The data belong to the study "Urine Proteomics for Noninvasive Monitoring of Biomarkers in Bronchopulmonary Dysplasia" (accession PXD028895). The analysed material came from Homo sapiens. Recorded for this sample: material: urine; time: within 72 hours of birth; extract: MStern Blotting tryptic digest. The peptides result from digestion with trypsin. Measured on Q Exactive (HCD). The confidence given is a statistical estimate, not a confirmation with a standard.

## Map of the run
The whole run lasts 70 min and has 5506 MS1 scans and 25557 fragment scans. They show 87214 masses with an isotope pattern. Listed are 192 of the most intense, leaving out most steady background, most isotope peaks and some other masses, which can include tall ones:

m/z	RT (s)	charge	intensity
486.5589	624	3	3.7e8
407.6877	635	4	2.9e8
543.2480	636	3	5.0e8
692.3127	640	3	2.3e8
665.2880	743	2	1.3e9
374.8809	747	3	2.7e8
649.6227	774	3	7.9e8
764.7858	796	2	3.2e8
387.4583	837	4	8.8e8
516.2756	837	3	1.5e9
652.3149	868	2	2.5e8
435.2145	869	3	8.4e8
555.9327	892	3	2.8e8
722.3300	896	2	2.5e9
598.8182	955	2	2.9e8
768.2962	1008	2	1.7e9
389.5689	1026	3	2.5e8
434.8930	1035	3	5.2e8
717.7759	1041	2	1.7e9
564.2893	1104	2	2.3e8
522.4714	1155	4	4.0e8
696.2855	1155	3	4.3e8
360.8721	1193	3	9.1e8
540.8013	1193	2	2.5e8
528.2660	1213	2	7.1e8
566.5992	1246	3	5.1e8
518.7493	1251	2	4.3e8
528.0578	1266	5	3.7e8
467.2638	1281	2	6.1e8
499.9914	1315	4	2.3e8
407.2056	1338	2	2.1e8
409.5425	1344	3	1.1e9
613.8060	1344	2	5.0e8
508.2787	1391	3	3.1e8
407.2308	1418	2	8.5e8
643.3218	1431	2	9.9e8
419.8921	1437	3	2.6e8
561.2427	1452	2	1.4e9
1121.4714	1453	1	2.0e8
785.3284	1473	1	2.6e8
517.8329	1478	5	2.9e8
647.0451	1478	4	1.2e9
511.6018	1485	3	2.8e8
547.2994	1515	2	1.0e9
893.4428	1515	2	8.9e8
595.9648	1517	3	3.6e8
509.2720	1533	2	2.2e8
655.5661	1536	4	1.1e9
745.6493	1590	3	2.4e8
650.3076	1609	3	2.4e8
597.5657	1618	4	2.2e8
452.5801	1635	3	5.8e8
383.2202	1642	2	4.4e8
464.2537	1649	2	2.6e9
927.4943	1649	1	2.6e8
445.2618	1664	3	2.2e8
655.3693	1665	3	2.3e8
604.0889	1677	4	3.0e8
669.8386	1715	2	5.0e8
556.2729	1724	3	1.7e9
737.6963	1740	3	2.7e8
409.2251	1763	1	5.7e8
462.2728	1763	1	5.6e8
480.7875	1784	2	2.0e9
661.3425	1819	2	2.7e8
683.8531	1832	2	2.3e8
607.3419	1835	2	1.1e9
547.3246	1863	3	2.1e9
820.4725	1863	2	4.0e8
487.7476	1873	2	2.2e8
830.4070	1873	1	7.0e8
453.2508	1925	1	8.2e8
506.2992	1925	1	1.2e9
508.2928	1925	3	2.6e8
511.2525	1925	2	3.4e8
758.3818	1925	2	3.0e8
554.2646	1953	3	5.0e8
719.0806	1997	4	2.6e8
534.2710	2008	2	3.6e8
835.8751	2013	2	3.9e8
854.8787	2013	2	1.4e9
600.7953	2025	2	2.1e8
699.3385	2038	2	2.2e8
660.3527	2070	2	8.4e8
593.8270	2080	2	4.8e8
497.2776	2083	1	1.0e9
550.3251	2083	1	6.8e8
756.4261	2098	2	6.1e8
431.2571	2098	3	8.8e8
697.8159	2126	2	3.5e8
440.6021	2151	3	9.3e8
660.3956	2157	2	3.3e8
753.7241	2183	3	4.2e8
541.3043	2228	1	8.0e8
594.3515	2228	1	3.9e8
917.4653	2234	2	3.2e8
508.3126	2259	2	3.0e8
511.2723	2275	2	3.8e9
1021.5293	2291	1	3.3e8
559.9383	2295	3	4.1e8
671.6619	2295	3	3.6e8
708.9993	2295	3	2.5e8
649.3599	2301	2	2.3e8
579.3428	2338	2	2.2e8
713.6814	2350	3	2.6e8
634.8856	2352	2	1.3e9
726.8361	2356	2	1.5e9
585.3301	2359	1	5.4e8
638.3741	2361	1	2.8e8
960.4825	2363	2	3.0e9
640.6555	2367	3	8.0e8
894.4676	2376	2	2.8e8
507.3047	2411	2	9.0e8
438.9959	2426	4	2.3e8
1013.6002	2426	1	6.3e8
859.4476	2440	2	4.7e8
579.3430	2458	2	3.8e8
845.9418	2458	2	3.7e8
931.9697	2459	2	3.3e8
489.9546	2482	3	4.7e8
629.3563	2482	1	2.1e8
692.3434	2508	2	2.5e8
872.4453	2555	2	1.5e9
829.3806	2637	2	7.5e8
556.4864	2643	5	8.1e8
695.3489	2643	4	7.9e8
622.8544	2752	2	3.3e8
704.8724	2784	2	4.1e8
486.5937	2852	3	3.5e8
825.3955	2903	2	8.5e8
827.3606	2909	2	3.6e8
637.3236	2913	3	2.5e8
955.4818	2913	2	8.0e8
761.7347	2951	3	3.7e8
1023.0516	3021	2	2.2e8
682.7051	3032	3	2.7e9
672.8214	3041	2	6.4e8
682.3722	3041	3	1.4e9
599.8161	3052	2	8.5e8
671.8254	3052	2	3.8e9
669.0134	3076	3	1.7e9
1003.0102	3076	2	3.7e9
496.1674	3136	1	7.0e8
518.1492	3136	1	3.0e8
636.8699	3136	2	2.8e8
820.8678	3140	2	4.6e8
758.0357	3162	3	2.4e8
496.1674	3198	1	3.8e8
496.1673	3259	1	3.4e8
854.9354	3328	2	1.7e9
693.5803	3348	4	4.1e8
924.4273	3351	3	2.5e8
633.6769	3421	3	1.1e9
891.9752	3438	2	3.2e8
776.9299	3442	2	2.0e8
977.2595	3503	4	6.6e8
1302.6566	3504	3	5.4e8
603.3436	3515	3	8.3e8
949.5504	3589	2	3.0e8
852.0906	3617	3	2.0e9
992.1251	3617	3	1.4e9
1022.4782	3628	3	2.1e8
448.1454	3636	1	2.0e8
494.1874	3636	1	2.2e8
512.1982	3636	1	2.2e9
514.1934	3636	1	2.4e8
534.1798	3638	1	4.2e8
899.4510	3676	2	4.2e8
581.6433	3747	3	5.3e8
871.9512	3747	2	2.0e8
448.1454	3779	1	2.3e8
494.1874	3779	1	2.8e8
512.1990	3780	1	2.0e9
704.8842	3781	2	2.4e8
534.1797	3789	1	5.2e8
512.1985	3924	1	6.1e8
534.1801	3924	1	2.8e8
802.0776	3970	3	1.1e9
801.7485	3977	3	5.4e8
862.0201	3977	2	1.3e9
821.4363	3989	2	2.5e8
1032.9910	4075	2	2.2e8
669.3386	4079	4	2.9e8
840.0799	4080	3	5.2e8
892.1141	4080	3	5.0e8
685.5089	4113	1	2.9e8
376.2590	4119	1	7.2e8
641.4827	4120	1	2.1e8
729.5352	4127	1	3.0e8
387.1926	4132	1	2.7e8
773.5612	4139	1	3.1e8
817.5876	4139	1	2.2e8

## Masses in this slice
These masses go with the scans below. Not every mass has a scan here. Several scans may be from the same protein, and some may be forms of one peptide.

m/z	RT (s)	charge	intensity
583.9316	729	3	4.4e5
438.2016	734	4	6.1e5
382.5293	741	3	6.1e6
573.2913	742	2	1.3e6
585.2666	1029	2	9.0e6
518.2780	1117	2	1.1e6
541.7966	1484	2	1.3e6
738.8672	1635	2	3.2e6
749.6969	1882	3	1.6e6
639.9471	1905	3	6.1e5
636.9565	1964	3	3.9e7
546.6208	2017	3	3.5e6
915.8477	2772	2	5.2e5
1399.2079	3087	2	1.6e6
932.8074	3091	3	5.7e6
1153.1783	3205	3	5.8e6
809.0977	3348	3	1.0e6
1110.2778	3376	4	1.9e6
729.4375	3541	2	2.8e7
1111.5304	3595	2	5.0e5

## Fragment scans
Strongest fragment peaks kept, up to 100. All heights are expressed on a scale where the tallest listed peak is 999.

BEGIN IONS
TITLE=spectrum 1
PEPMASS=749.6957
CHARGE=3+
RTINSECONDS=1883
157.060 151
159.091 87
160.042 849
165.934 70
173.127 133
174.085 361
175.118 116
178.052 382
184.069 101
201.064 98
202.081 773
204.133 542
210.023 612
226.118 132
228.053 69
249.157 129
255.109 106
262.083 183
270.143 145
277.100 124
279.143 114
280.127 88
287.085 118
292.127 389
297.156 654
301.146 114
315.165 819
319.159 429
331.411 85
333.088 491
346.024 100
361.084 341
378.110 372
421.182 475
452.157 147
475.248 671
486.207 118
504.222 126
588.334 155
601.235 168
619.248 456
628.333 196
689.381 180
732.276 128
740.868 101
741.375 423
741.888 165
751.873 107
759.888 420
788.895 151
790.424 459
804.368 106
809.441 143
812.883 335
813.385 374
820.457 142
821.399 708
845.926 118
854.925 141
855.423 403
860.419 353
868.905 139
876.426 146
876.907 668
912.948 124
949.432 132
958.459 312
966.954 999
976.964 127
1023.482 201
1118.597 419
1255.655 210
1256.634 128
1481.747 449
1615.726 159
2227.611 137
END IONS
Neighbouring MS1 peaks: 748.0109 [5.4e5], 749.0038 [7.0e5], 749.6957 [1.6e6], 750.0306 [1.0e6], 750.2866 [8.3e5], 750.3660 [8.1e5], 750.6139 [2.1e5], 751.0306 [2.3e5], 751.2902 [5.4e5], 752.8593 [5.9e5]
Top hit: NSIYQC(cam)PEHSQLTTLGVDGK
Posterior probability: 0.99
Source protein: Apolipoprotein M (APOM, O95445)
Peak assignments:
y2 204.13
y3 319.16
y5 475.25
y6 588.33
y7 689.38
y8 790.42
y11 1118.60
y12 1255.66
y12 2+ 628.33
y14 1481.75
y14 2+ 741.38
y15 2+ 821.40
y17 2+ 966.95
b2 202.08
b3 315.17
y3-H2O 301.15
y15-NH3 2+ 812.88
y16-H2O 2+ 876.43
y16-NH3 2+ 876.91
b2-H2O 184.07
b3-H2O 297.16
a2 174.09
YQ internal 292.13
YQC(cam) internal 452.16
y15-NH3 2+ M+1 813.39

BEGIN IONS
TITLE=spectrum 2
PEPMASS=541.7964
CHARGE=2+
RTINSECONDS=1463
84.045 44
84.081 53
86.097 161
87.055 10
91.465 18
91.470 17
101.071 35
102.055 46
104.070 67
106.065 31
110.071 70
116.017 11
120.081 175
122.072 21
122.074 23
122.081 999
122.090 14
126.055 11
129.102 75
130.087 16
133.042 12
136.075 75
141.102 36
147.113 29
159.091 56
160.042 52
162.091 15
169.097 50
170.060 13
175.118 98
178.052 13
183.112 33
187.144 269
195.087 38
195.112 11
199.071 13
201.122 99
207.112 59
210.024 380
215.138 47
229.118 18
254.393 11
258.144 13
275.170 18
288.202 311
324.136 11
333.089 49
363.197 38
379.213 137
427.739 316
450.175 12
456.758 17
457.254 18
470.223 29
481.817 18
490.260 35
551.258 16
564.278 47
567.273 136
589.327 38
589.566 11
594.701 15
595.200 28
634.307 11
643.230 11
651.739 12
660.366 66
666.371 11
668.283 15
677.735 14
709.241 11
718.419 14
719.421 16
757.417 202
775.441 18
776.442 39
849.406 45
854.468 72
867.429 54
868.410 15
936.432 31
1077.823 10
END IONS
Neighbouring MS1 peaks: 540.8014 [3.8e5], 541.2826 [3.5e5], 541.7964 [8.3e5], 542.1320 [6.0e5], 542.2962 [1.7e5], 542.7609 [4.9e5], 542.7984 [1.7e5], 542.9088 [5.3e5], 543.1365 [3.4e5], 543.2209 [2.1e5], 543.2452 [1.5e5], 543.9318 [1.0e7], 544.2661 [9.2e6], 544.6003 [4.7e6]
Top hit: EVPPAVSDIR
Posterior probability: 0.99
Source protein: Ephrin type-B receptor 4 (EPHB4, P54760)
Peak assignments:
y1 175.12
y2 288.20
y4 490.26
y5 589.33
y6 660.37
y7 757.42
y7 2+ 379.21
y8 854.47
y8 2+ 427.74
b2 229.12
a1 102.06
a2 201.12
AVS internal 258.14
PAVSD internal 470.22
PPAVSD internal 567.27
imm. E-H2O 84.05
imm. L/I 86.10

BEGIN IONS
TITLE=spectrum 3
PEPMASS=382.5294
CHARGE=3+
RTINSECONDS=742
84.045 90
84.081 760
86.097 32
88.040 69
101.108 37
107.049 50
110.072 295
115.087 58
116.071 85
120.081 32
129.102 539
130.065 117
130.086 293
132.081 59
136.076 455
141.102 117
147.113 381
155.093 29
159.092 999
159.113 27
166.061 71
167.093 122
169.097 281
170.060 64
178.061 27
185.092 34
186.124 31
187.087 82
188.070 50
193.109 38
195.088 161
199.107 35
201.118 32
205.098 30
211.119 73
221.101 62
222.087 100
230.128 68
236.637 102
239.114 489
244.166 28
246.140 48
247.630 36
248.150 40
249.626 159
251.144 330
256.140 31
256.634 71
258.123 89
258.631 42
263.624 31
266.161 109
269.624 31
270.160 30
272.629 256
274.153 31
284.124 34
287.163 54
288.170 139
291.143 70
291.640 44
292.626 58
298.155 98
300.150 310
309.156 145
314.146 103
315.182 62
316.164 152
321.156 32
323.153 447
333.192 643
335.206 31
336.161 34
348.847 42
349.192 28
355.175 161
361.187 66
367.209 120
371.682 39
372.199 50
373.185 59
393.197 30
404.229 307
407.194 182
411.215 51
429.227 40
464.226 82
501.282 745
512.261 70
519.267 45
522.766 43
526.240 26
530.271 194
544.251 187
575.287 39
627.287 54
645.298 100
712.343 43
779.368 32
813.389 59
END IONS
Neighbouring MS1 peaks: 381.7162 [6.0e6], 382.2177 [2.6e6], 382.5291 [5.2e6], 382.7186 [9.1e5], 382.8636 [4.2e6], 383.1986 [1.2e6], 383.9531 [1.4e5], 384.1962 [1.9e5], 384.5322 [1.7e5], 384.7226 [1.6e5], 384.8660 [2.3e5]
Top hit: THKYDPAWK
Posterior probability: 0.99
Source protein: Gastricsin (PGC, P20142)
Peak assignments:
y1 147.11
y2 333.19
y3 404.23
y4 501.28
y4 2+ 251.14
y6 779.37
y8 2+ 522.77
y8 3+ 348.85
b2 239.11
b3 367.21
b4 530.27
b5 645.30
b5 2+ 323.15
b6 2+ 371.68
b7 813.39
b7 2+ 407.19
y1-H2O 129.10
y1-NH3 130.09
y2-H2O 315.18
y2-NH3 316.16
b2-H2O 221.10
b4-H2O 512.26
b4-H2O 2+ 256.63
b5-H2O 627.29
b5-H2O 2+ 314.15
a2 211.12
PA-CO internal 141.10
PA internal 169.10
AW-CO internal 230.13
AW internal 258.12
HK internal 266.16
DPA internal 284.12
PAW internal 355.18
HKY internal 429.23
HKYD internal 544.25
imm. K-NH3 84.08
imm. D 88.04
imm. K 101.11
imm. H 110.07
imm. Y 136.08
imm. W 159.09

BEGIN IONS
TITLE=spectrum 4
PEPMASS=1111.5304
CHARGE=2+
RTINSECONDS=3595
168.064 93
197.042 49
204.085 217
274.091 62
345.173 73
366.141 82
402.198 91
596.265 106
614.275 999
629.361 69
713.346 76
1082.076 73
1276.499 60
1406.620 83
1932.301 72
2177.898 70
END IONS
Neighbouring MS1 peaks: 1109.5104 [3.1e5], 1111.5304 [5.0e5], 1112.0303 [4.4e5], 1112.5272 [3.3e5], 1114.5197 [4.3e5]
Top hit: GFEESEPLTGFLTTVPDGPTQ
Posterior probability: 0.60
Close rivals: other (0.40)
Source protein: Tenascin-X (TNXB, P22105), if the peptide is right
Peak assignments:
y3 345.17
y4 402.20
y6 614.28
y7 713.35
y6-H2O 596.27

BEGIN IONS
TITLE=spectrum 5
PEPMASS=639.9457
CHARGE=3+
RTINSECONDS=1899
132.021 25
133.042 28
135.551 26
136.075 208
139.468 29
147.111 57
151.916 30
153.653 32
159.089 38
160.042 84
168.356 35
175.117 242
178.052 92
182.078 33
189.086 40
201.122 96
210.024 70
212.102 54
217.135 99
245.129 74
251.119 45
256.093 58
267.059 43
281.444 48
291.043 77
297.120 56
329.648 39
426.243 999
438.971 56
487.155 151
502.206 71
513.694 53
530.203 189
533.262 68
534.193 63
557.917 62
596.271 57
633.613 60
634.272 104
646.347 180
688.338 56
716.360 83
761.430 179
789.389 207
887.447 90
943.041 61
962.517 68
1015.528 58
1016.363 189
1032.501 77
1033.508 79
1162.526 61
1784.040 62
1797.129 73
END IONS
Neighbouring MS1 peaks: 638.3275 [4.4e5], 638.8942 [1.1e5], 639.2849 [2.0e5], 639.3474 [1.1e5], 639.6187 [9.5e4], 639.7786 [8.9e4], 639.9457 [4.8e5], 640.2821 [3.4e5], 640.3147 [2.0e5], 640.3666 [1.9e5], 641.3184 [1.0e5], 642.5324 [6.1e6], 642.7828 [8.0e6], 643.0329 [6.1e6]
Top hit: PGGSC(cam)APC(cam)GGDLTFDPGPR
Posterior probability: 0.90
Source protein: Ephrin type-B receptor 4 (EPHB4, P54760)
Peak assignments:
y1 175.12
y4 426.24
y6 688.34
y7 789.39
b3 212.10
b6 530.20
b11 1016.36
a6 502.21
precursor-NH3 3+ 634.27
PC(cam)GGD internal 487.16
imm. C(cam) 133.04

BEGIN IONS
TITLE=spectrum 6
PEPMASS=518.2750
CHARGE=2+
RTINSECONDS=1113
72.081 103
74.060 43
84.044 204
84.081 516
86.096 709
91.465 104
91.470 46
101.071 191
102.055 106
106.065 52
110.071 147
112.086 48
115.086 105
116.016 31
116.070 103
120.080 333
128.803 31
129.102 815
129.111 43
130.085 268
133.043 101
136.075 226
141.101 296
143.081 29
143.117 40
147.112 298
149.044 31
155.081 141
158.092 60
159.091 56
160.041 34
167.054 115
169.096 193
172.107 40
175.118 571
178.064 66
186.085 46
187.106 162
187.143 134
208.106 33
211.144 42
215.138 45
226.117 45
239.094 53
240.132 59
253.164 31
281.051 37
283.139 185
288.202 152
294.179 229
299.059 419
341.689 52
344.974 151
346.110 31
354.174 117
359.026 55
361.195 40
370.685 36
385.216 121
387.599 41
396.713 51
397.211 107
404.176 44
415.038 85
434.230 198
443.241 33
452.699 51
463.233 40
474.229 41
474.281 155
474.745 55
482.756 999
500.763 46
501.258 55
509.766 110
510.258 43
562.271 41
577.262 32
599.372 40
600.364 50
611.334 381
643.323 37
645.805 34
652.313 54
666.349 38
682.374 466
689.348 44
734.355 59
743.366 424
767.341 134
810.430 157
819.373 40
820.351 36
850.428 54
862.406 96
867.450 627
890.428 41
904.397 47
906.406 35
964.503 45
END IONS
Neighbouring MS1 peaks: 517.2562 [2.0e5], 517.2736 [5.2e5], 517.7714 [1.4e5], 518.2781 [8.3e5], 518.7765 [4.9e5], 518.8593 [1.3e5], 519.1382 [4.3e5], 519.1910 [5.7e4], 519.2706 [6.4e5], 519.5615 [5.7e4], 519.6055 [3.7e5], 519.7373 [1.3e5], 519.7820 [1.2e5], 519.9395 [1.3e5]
Top hit: APGQAHWLR
Posterior probability: 0.90
Source protein: Ephrin type-B receptor 4 (EPHB4, P54760)
Peak assignments:
y1 175.12
y2 288.20
y3 474.28
y4 611.33
y5 682.37
y5 2+ 341.69
y6 810.43
y7 867.45
y7 2+ 434.23
y8 964.50
y8 2+ 482.76
b2 169.10
b3 226.12
b4 354.17
b6 562.27
y1-NH3 158.09
y6-NH3 2+ 397.21
y7-NH3 850.43
b3-H2O 208.11
a2 141.10
precursor-NH3 2+ 509.77
PG internal 155.08
GQ internal 186.09
PGQ internal 283.14
imm. Q-NH3 84.04
imm. L/I 86.10
imm. Q 101.07
imm. H 110.07
imm. R-NH3 112.09
imm. W 159.09

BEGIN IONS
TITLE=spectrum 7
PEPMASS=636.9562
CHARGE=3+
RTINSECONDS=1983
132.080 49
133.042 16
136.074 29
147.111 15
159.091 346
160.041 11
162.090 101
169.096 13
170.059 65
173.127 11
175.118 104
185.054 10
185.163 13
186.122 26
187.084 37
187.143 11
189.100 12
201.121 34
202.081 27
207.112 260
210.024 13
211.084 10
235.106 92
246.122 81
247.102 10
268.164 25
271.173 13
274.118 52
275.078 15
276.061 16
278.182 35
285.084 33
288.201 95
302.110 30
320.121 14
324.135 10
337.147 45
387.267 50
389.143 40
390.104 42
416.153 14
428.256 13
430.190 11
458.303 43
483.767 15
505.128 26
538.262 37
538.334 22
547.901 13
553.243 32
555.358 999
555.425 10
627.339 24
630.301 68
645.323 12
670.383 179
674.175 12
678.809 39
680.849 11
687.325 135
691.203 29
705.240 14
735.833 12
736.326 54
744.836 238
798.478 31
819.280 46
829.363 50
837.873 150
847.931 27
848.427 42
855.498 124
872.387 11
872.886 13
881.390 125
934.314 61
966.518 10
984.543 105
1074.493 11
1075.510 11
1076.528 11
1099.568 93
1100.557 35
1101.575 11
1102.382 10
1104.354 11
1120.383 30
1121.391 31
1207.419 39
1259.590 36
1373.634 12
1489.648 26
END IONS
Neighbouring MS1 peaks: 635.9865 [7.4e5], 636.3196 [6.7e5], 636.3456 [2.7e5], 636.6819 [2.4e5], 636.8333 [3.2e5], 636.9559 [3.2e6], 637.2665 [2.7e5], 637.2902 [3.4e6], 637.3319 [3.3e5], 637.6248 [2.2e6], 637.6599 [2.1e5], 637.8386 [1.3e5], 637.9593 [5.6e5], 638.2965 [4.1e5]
Top hit: TSYSPGGQGAGAQPEMWGK
Posterior probability: 0.90
Source protein: Prickle-like protein 2 (PRICKLE2, Q7Z3G6)
Peak assignments:
y1 147.11
y10 1074.49
y12 2+ 630.30
y14 1373.63
y14 2+ 687.33
y15 2+ 735.83
b14 1259.59
y14-NH3 2+ 678.81
imm. Y 136.07
imm. W 159.09

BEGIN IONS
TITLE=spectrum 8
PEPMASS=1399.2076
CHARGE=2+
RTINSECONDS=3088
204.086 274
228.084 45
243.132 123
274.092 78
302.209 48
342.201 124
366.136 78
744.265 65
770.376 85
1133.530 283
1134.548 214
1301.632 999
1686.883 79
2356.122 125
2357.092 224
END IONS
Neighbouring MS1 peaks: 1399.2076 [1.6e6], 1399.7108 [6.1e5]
Top hit: ELVVPVAGSC(cam)VVDAVPAPGPSPSLYC(cam)R via the M+1 peak
Posterior probability: 0.60
Close rivals: other (0.40)
Source protein: Ephrin type-B receptor 4 (EPHB4, P54760), if the peptide is right
Peak assignments:
y10 1133.53
y12 1301.63
y23 2356.12
b2 243.13
b3 342.20

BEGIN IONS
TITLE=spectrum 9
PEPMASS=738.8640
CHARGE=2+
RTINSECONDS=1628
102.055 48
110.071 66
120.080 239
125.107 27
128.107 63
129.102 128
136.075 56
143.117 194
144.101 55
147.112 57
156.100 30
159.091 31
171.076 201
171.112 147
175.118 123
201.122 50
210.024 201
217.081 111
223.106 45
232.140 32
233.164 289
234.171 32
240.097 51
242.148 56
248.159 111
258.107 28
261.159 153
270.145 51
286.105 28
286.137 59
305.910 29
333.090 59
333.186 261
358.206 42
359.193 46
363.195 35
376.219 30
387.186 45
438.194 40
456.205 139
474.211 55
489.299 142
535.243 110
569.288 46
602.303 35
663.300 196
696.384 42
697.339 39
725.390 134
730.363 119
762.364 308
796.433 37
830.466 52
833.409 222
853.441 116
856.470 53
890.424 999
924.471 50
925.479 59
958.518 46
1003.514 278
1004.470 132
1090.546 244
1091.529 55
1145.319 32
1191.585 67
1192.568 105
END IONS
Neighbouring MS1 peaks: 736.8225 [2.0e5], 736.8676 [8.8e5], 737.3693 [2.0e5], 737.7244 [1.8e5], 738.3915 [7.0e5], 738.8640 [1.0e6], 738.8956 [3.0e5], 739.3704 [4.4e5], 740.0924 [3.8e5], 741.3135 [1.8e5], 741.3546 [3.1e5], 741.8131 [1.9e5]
Top hit: GLDTSLGAVQSDTGR
Posterior probability: 0.90
Source protein: Mucosal addressin cell adhesion molecule 1 (MADCAM1, Q13477)
Peak assignments:
y1 175.12
y2 232.14
y3 333.19
y5 535.24
y6 663.30
y7 762.36
y8 833.41
y9 890.42
y10 1003.51
y11 1090.55
y12 1191.59
b2 171.11
b3 286.14
b4 387.19
b5 474.21
b5-H2O 456.21
b6-H2O 569.29
b8-H2O 697.34
b10-H2O 924.47
a2 143.12
a4 359.19
SL internal 201.12
DT internal 217.08
LGA internal 242.15

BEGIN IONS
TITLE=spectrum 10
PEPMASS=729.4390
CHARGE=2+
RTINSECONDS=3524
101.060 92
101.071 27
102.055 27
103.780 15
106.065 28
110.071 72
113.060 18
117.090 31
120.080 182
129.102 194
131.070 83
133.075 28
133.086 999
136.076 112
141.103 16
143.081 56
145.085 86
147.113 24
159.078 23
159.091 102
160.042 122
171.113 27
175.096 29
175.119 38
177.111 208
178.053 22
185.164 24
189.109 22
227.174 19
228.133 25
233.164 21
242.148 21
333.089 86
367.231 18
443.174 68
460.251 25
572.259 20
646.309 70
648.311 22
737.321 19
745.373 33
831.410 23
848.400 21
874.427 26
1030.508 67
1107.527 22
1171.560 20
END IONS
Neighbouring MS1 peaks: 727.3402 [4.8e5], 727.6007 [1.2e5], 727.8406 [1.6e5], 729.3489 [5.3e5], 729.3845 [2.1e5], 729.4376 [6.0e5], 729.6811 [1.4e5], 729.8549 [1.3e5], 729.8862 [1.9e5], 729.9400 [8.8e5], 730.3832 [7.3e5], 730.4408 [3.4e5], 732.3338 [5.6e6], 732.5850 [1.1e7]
Top hit: unidentified

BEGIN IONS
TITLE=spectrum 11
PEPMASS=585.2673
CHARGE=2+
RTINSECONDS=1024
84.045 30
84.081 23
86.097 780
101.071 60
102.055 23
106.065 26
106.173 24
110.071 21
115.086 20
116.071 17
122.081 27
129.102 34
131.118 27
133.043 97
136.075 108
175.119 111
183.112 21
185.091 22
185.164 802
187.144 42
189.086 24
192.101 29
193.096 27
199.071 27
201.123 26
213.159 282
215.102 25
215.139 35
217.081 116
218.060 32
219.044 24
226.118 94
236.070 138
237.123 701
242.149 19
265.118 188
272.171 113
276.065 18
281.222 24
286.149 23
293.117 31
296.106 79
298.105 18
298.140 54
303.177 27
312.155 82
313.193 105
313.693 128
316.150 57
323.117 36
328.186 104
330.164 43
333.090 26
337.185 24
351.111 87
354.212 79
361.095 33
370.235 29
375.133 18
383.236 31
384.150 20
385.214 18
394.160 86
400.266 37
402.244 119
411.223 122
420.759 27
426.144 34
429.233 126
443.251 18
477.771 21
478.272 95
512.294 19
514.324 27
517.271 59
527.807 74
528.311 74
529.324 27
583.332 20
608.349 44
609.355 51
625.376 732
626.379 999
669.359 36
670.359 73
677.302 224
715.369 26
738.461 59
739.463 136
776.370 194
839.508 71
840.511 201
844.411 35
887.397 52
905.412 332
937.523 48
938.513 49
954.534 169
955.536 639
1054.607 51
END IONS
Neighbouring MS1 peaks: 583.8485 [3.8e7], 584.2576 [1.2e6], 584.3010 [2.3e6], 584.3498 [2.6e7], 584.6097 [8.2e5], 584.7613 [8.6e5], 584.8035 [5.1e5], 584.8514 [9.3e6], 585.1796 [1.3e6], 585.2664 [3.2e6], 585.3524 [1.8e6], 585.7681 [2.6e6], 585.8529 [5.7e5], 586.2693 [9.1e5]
Top hit: TYEVC(cam)DVQR
Posterior probability: 0.99
Source protein: Ephrin type-B receptor 4 (EPHB4, P54760)
Peak assignments:
y1 175.12
y2 303.18
y3 402.24
y4 517.27
y5 677.30
y6 776.37
y7 905.41
b2 265.12
b3 394.16
y2-NH3 286.15
y3-NH3 385.21
y7-H2O 887.40
a2 237.12
VC(cam)D internal 375.13
imm. E-H2O 84.05
imm. Q 101.07
imm. E 102.06
imm. C(cam) 133.04
imm. Y 136.08
Probably mixed in: LVDTLPQKPR (2+), giving b2 213.16, y2 272.17, b3 328.19, y3 400.27, b4 429.23, y5 625.38, y6 738.46, y7 839.51, y8 954.53

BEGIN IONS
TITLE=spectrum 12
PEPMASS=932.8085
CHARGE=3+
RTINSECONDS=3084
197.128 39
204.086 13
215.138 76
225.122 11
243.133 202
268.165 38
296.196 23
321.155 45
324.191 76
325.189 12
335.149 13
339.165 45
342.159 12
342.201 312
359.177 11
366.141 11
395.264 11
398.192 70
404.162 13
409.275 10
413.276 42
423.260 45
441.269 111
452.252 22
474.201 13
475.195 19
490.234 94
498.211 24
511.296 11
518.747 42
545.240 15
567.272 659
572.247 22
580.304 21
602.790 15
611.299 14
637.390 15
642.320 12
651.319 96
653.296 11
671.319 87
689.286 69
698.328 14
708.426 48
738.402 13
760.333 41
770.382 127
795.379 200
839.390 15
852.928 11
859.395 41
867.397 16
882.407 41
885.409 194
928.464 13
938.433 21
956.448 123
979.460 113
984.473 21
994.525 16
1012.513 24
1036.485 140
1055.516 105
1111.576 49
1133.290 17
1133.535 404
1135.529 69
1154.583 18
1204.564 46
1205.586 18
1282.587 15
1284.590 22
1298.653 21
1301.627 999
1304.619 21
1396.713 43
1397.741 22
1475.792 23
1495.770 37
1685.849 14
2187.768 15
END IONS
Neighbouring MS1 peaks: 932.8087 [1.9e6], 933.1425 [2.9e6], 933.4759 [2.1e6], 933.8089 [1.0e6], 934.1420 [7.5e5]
Top hit: ELVVPVAGSC(cam)VVDAVPAPGPSPSLYC(cam)R
Posterior probability: 0.99
Source protein: Ephrin type-B receptor 4 (EPHB4, P54760)
Peak assignments:
y2 335.15
y3 498.21
y4 611.30
y5 698.33
y6 795.38
y6 2+ 398.19
y7 882.41
y8 979.46
y8 2+ 490.23
y9 1036.49
y9 2+ 518.75
y10 1133.54
y10 2+ 567.27
y11 1204.56
y11 2+ 602.79
y12 1301.63
y12 2+ 651.32
b2 243.13
b3 342.20
b4 441.27
b6 637.39
b7 708.43
b10 1012.51
b11 1111.58
b14 1396.71
b15 1495.77
y12-NH3 1284.59
b2-H2O 225.12
b3-H2O 324.19
b4-H2O 423.26
a2 215.14
a4 413.28
VP internal 197.13
PVA internal 268.17
VVP internal 296.20
PGPS internal 339.17
VVPV internal 395.26
C(cam)VVD internal 474.20
PVAGSC(cam) internal 572.25

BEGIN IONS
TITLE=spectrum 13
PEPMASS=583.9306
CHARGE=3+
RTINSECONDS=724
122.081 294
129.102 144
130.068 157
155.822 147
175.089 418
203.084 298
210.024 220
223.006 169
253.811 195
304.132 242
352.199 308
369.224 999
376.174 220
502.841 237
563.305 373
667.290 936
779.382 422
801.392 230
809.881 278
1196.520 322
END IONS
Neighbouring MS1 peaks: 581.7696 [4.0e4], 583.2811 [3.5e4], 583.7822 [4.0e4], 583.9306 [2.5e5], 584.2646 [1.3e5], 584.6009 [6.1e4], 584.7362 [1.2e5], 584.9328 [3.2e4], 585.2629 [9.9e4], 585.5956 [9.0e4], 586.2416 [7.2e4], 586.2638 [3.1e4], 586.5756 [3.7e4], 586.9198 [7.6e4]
Top hit: MATLHC(cam)QESEGHPRP
Posterior probability: 0.99
Source protein: Junctional adhesion molecule C (JAM3, Q9BX67)
Peak assignments:
y3 369.22
y5 563.31
y7 779.38
y10 1196.52
y11 2+ 667.29
y14 2+ 809.88
b2 203.08
b3 304.13
y3-NH3 352.20
a2 175.09

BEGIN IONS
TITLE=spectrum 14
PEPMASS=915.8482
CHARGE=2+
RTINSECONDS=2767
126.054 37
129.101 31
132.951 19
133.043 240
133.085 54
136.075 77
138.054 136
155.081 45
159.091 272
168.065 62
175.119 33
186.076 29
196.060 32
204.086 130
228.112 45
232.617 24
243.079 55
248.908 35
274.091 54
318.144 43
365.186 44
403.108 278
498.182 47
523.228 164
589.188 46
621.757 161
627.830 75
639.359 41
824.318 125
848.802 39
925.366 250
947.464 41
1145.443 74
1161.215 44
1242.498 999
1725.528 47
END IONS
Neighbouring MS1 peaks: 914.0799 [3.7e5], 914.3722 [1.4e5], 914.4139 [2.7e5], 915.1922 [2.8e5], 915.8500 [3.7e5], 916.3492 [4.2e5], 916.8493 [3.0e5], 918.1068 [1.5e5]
Top hit: C(pyrocam)VC(cam)WPGYTGEDC(cam)STR
Posterior probability: 0.75
Close rivals: other (0.25)
Source protein: Tenascin-X (TNXB, P22105), if the peptide is right
Peak assignments:
y1 175.12
y4 523.23
y7 824.32
y8 925.37
y10 1145.44
y11 1242.50
y11 2+ 621.76
b2 243.08
b3 403.11
b4 589.19
PG internal 155.08
PGY internal 318.14
imm. C(cam) 133.04
imm. Y 136.08
imm. W 159.09

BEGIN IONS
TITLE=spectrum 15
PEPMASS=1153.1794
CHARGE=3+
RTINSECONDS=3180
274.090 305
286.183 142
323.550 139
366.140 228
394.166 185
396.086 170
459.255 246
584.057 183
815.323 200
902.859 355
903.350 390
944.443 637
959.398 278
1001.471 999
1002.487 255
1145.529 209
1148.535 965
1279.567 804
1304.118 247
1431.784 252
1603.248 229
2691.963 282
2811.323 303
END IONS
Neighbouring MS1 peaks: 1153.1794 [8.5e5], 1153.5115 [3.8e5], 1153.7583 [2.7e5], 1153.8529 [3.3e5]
Top hit: none found

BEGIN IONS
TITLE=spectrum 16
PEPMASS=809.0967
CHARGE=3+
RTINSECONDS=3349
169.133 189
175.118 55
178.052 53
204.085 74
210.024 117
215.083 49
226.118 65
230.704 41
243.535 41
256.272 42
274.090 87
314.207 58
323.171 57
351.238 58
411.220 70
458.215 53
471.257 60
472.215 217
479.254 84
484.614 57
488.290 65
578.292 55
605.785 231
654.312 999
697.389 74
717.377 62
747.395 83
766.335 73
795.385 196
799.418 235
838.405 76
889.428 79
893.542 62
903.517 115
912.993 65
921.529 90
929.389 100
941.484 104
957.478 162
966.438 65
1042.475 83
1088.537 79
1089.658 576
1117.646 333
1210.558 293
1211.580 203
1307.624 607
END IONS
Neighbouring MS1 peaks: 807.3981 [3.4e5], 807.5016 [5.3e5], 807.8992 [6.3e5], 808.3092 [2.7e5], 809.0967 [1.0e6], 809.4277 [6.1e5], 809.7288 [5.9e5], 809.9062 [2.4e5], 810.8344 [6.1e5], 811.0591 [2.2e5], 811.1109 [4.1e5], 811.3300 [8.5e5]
Top hit: WRLPPLGTPVPPALYC(cam)QATMR via the M+1 peak
Posterior probability: 0.90
Source protein: Mucosal addressin cell adhesion molecule 1 (MADCAM1, Q13477)
Peak assignments:
y1 175.12
y6 766.34
y7 929.39
y8 1042.48
y10 1210.56
y10 2+ 605.79
y11 1307.62
y11 2+ 654.31
b8 921.53
b10 1117.65
b8-H2O 903.52
a10 1089.66

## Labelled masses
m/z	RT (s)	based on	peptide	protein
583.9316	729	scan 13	MATLHC(cam)QESEGHPRP	JAM3
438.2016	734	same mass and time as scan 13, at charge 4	MATLHC(cam)QESEGHPRP	JAM3
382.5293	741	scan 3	THKYDPAWK	PGC
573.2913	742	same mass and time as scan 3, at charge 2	THKYDPAWK	PGC
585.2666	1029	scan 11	TYEVC(cam)DVQR	EPHB4
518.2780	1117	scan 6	APGQAHWLR	EPHB4
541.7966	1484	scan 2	EVPPAVSDIR	EPHB4
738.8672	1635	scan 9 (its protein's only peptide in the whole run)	GLDTSLGAVQSDTGR	MADCAM1 (rests on one peptide)
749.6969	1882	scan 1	NSIYQC(cam)PEHSQLTTLGVDGK	APOM
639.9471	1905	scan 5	PGGSC(cam)APC(cam)GGDLTFDPGPR	EPHB4
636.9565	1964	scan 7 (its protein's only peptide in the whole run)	TSYSPGGQGAGAQPEMWGK	PRICKLE2 (rests on one peptide)
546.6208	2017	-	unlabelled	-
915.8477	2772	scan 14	C(pyrocam)VC(cam)WPGYTGEDC(cam)STR (uncertain)	TNXB, if the peptide is right
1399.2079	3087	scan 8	ELVVPVAGSC(cam)VVDAVPAPGPSPSLYC(cam)R via the M+1 peak (uncertain)	EPHB4, if the peptide is right
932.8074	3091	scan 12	ELVVPVAGSC(cam)VVDAVPAPGPSPSLYC(cam)R	EPHB4
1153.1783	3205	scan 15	unlabelled	-
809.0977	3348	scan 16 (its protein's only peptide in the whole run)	WRLPPLGTPVPPALYC(cam)QATMR via the M+1 peak	MADCAM1 (rests on one peptide)
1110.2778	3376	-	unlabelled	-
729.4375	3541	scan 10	likely an ethoxylated polymer, one of a series 44.026 Da apart in neutral mass	-
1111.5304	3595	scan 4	GFEESEPLTGFLTTVPDGPTQ (uncertain)	TNXB, if the peptide is right

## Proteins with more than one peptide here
- Scans 2, 5, 6, 11 and 12: 5 peptides of Ephrin type-B receptor 4 (EPHB4, P54760). These scans cover residues 57-74, 214-240, 366-384 and 432-441 of its 987 residues. Scan 8 may belong here too.
- Scans 9 and 16: 2 peptides of Mucosal addressin cell adhesion molecule 1 (MADCAM1, Q13477). These scans cover residues 62-76 and 189-209 of its 382 residues.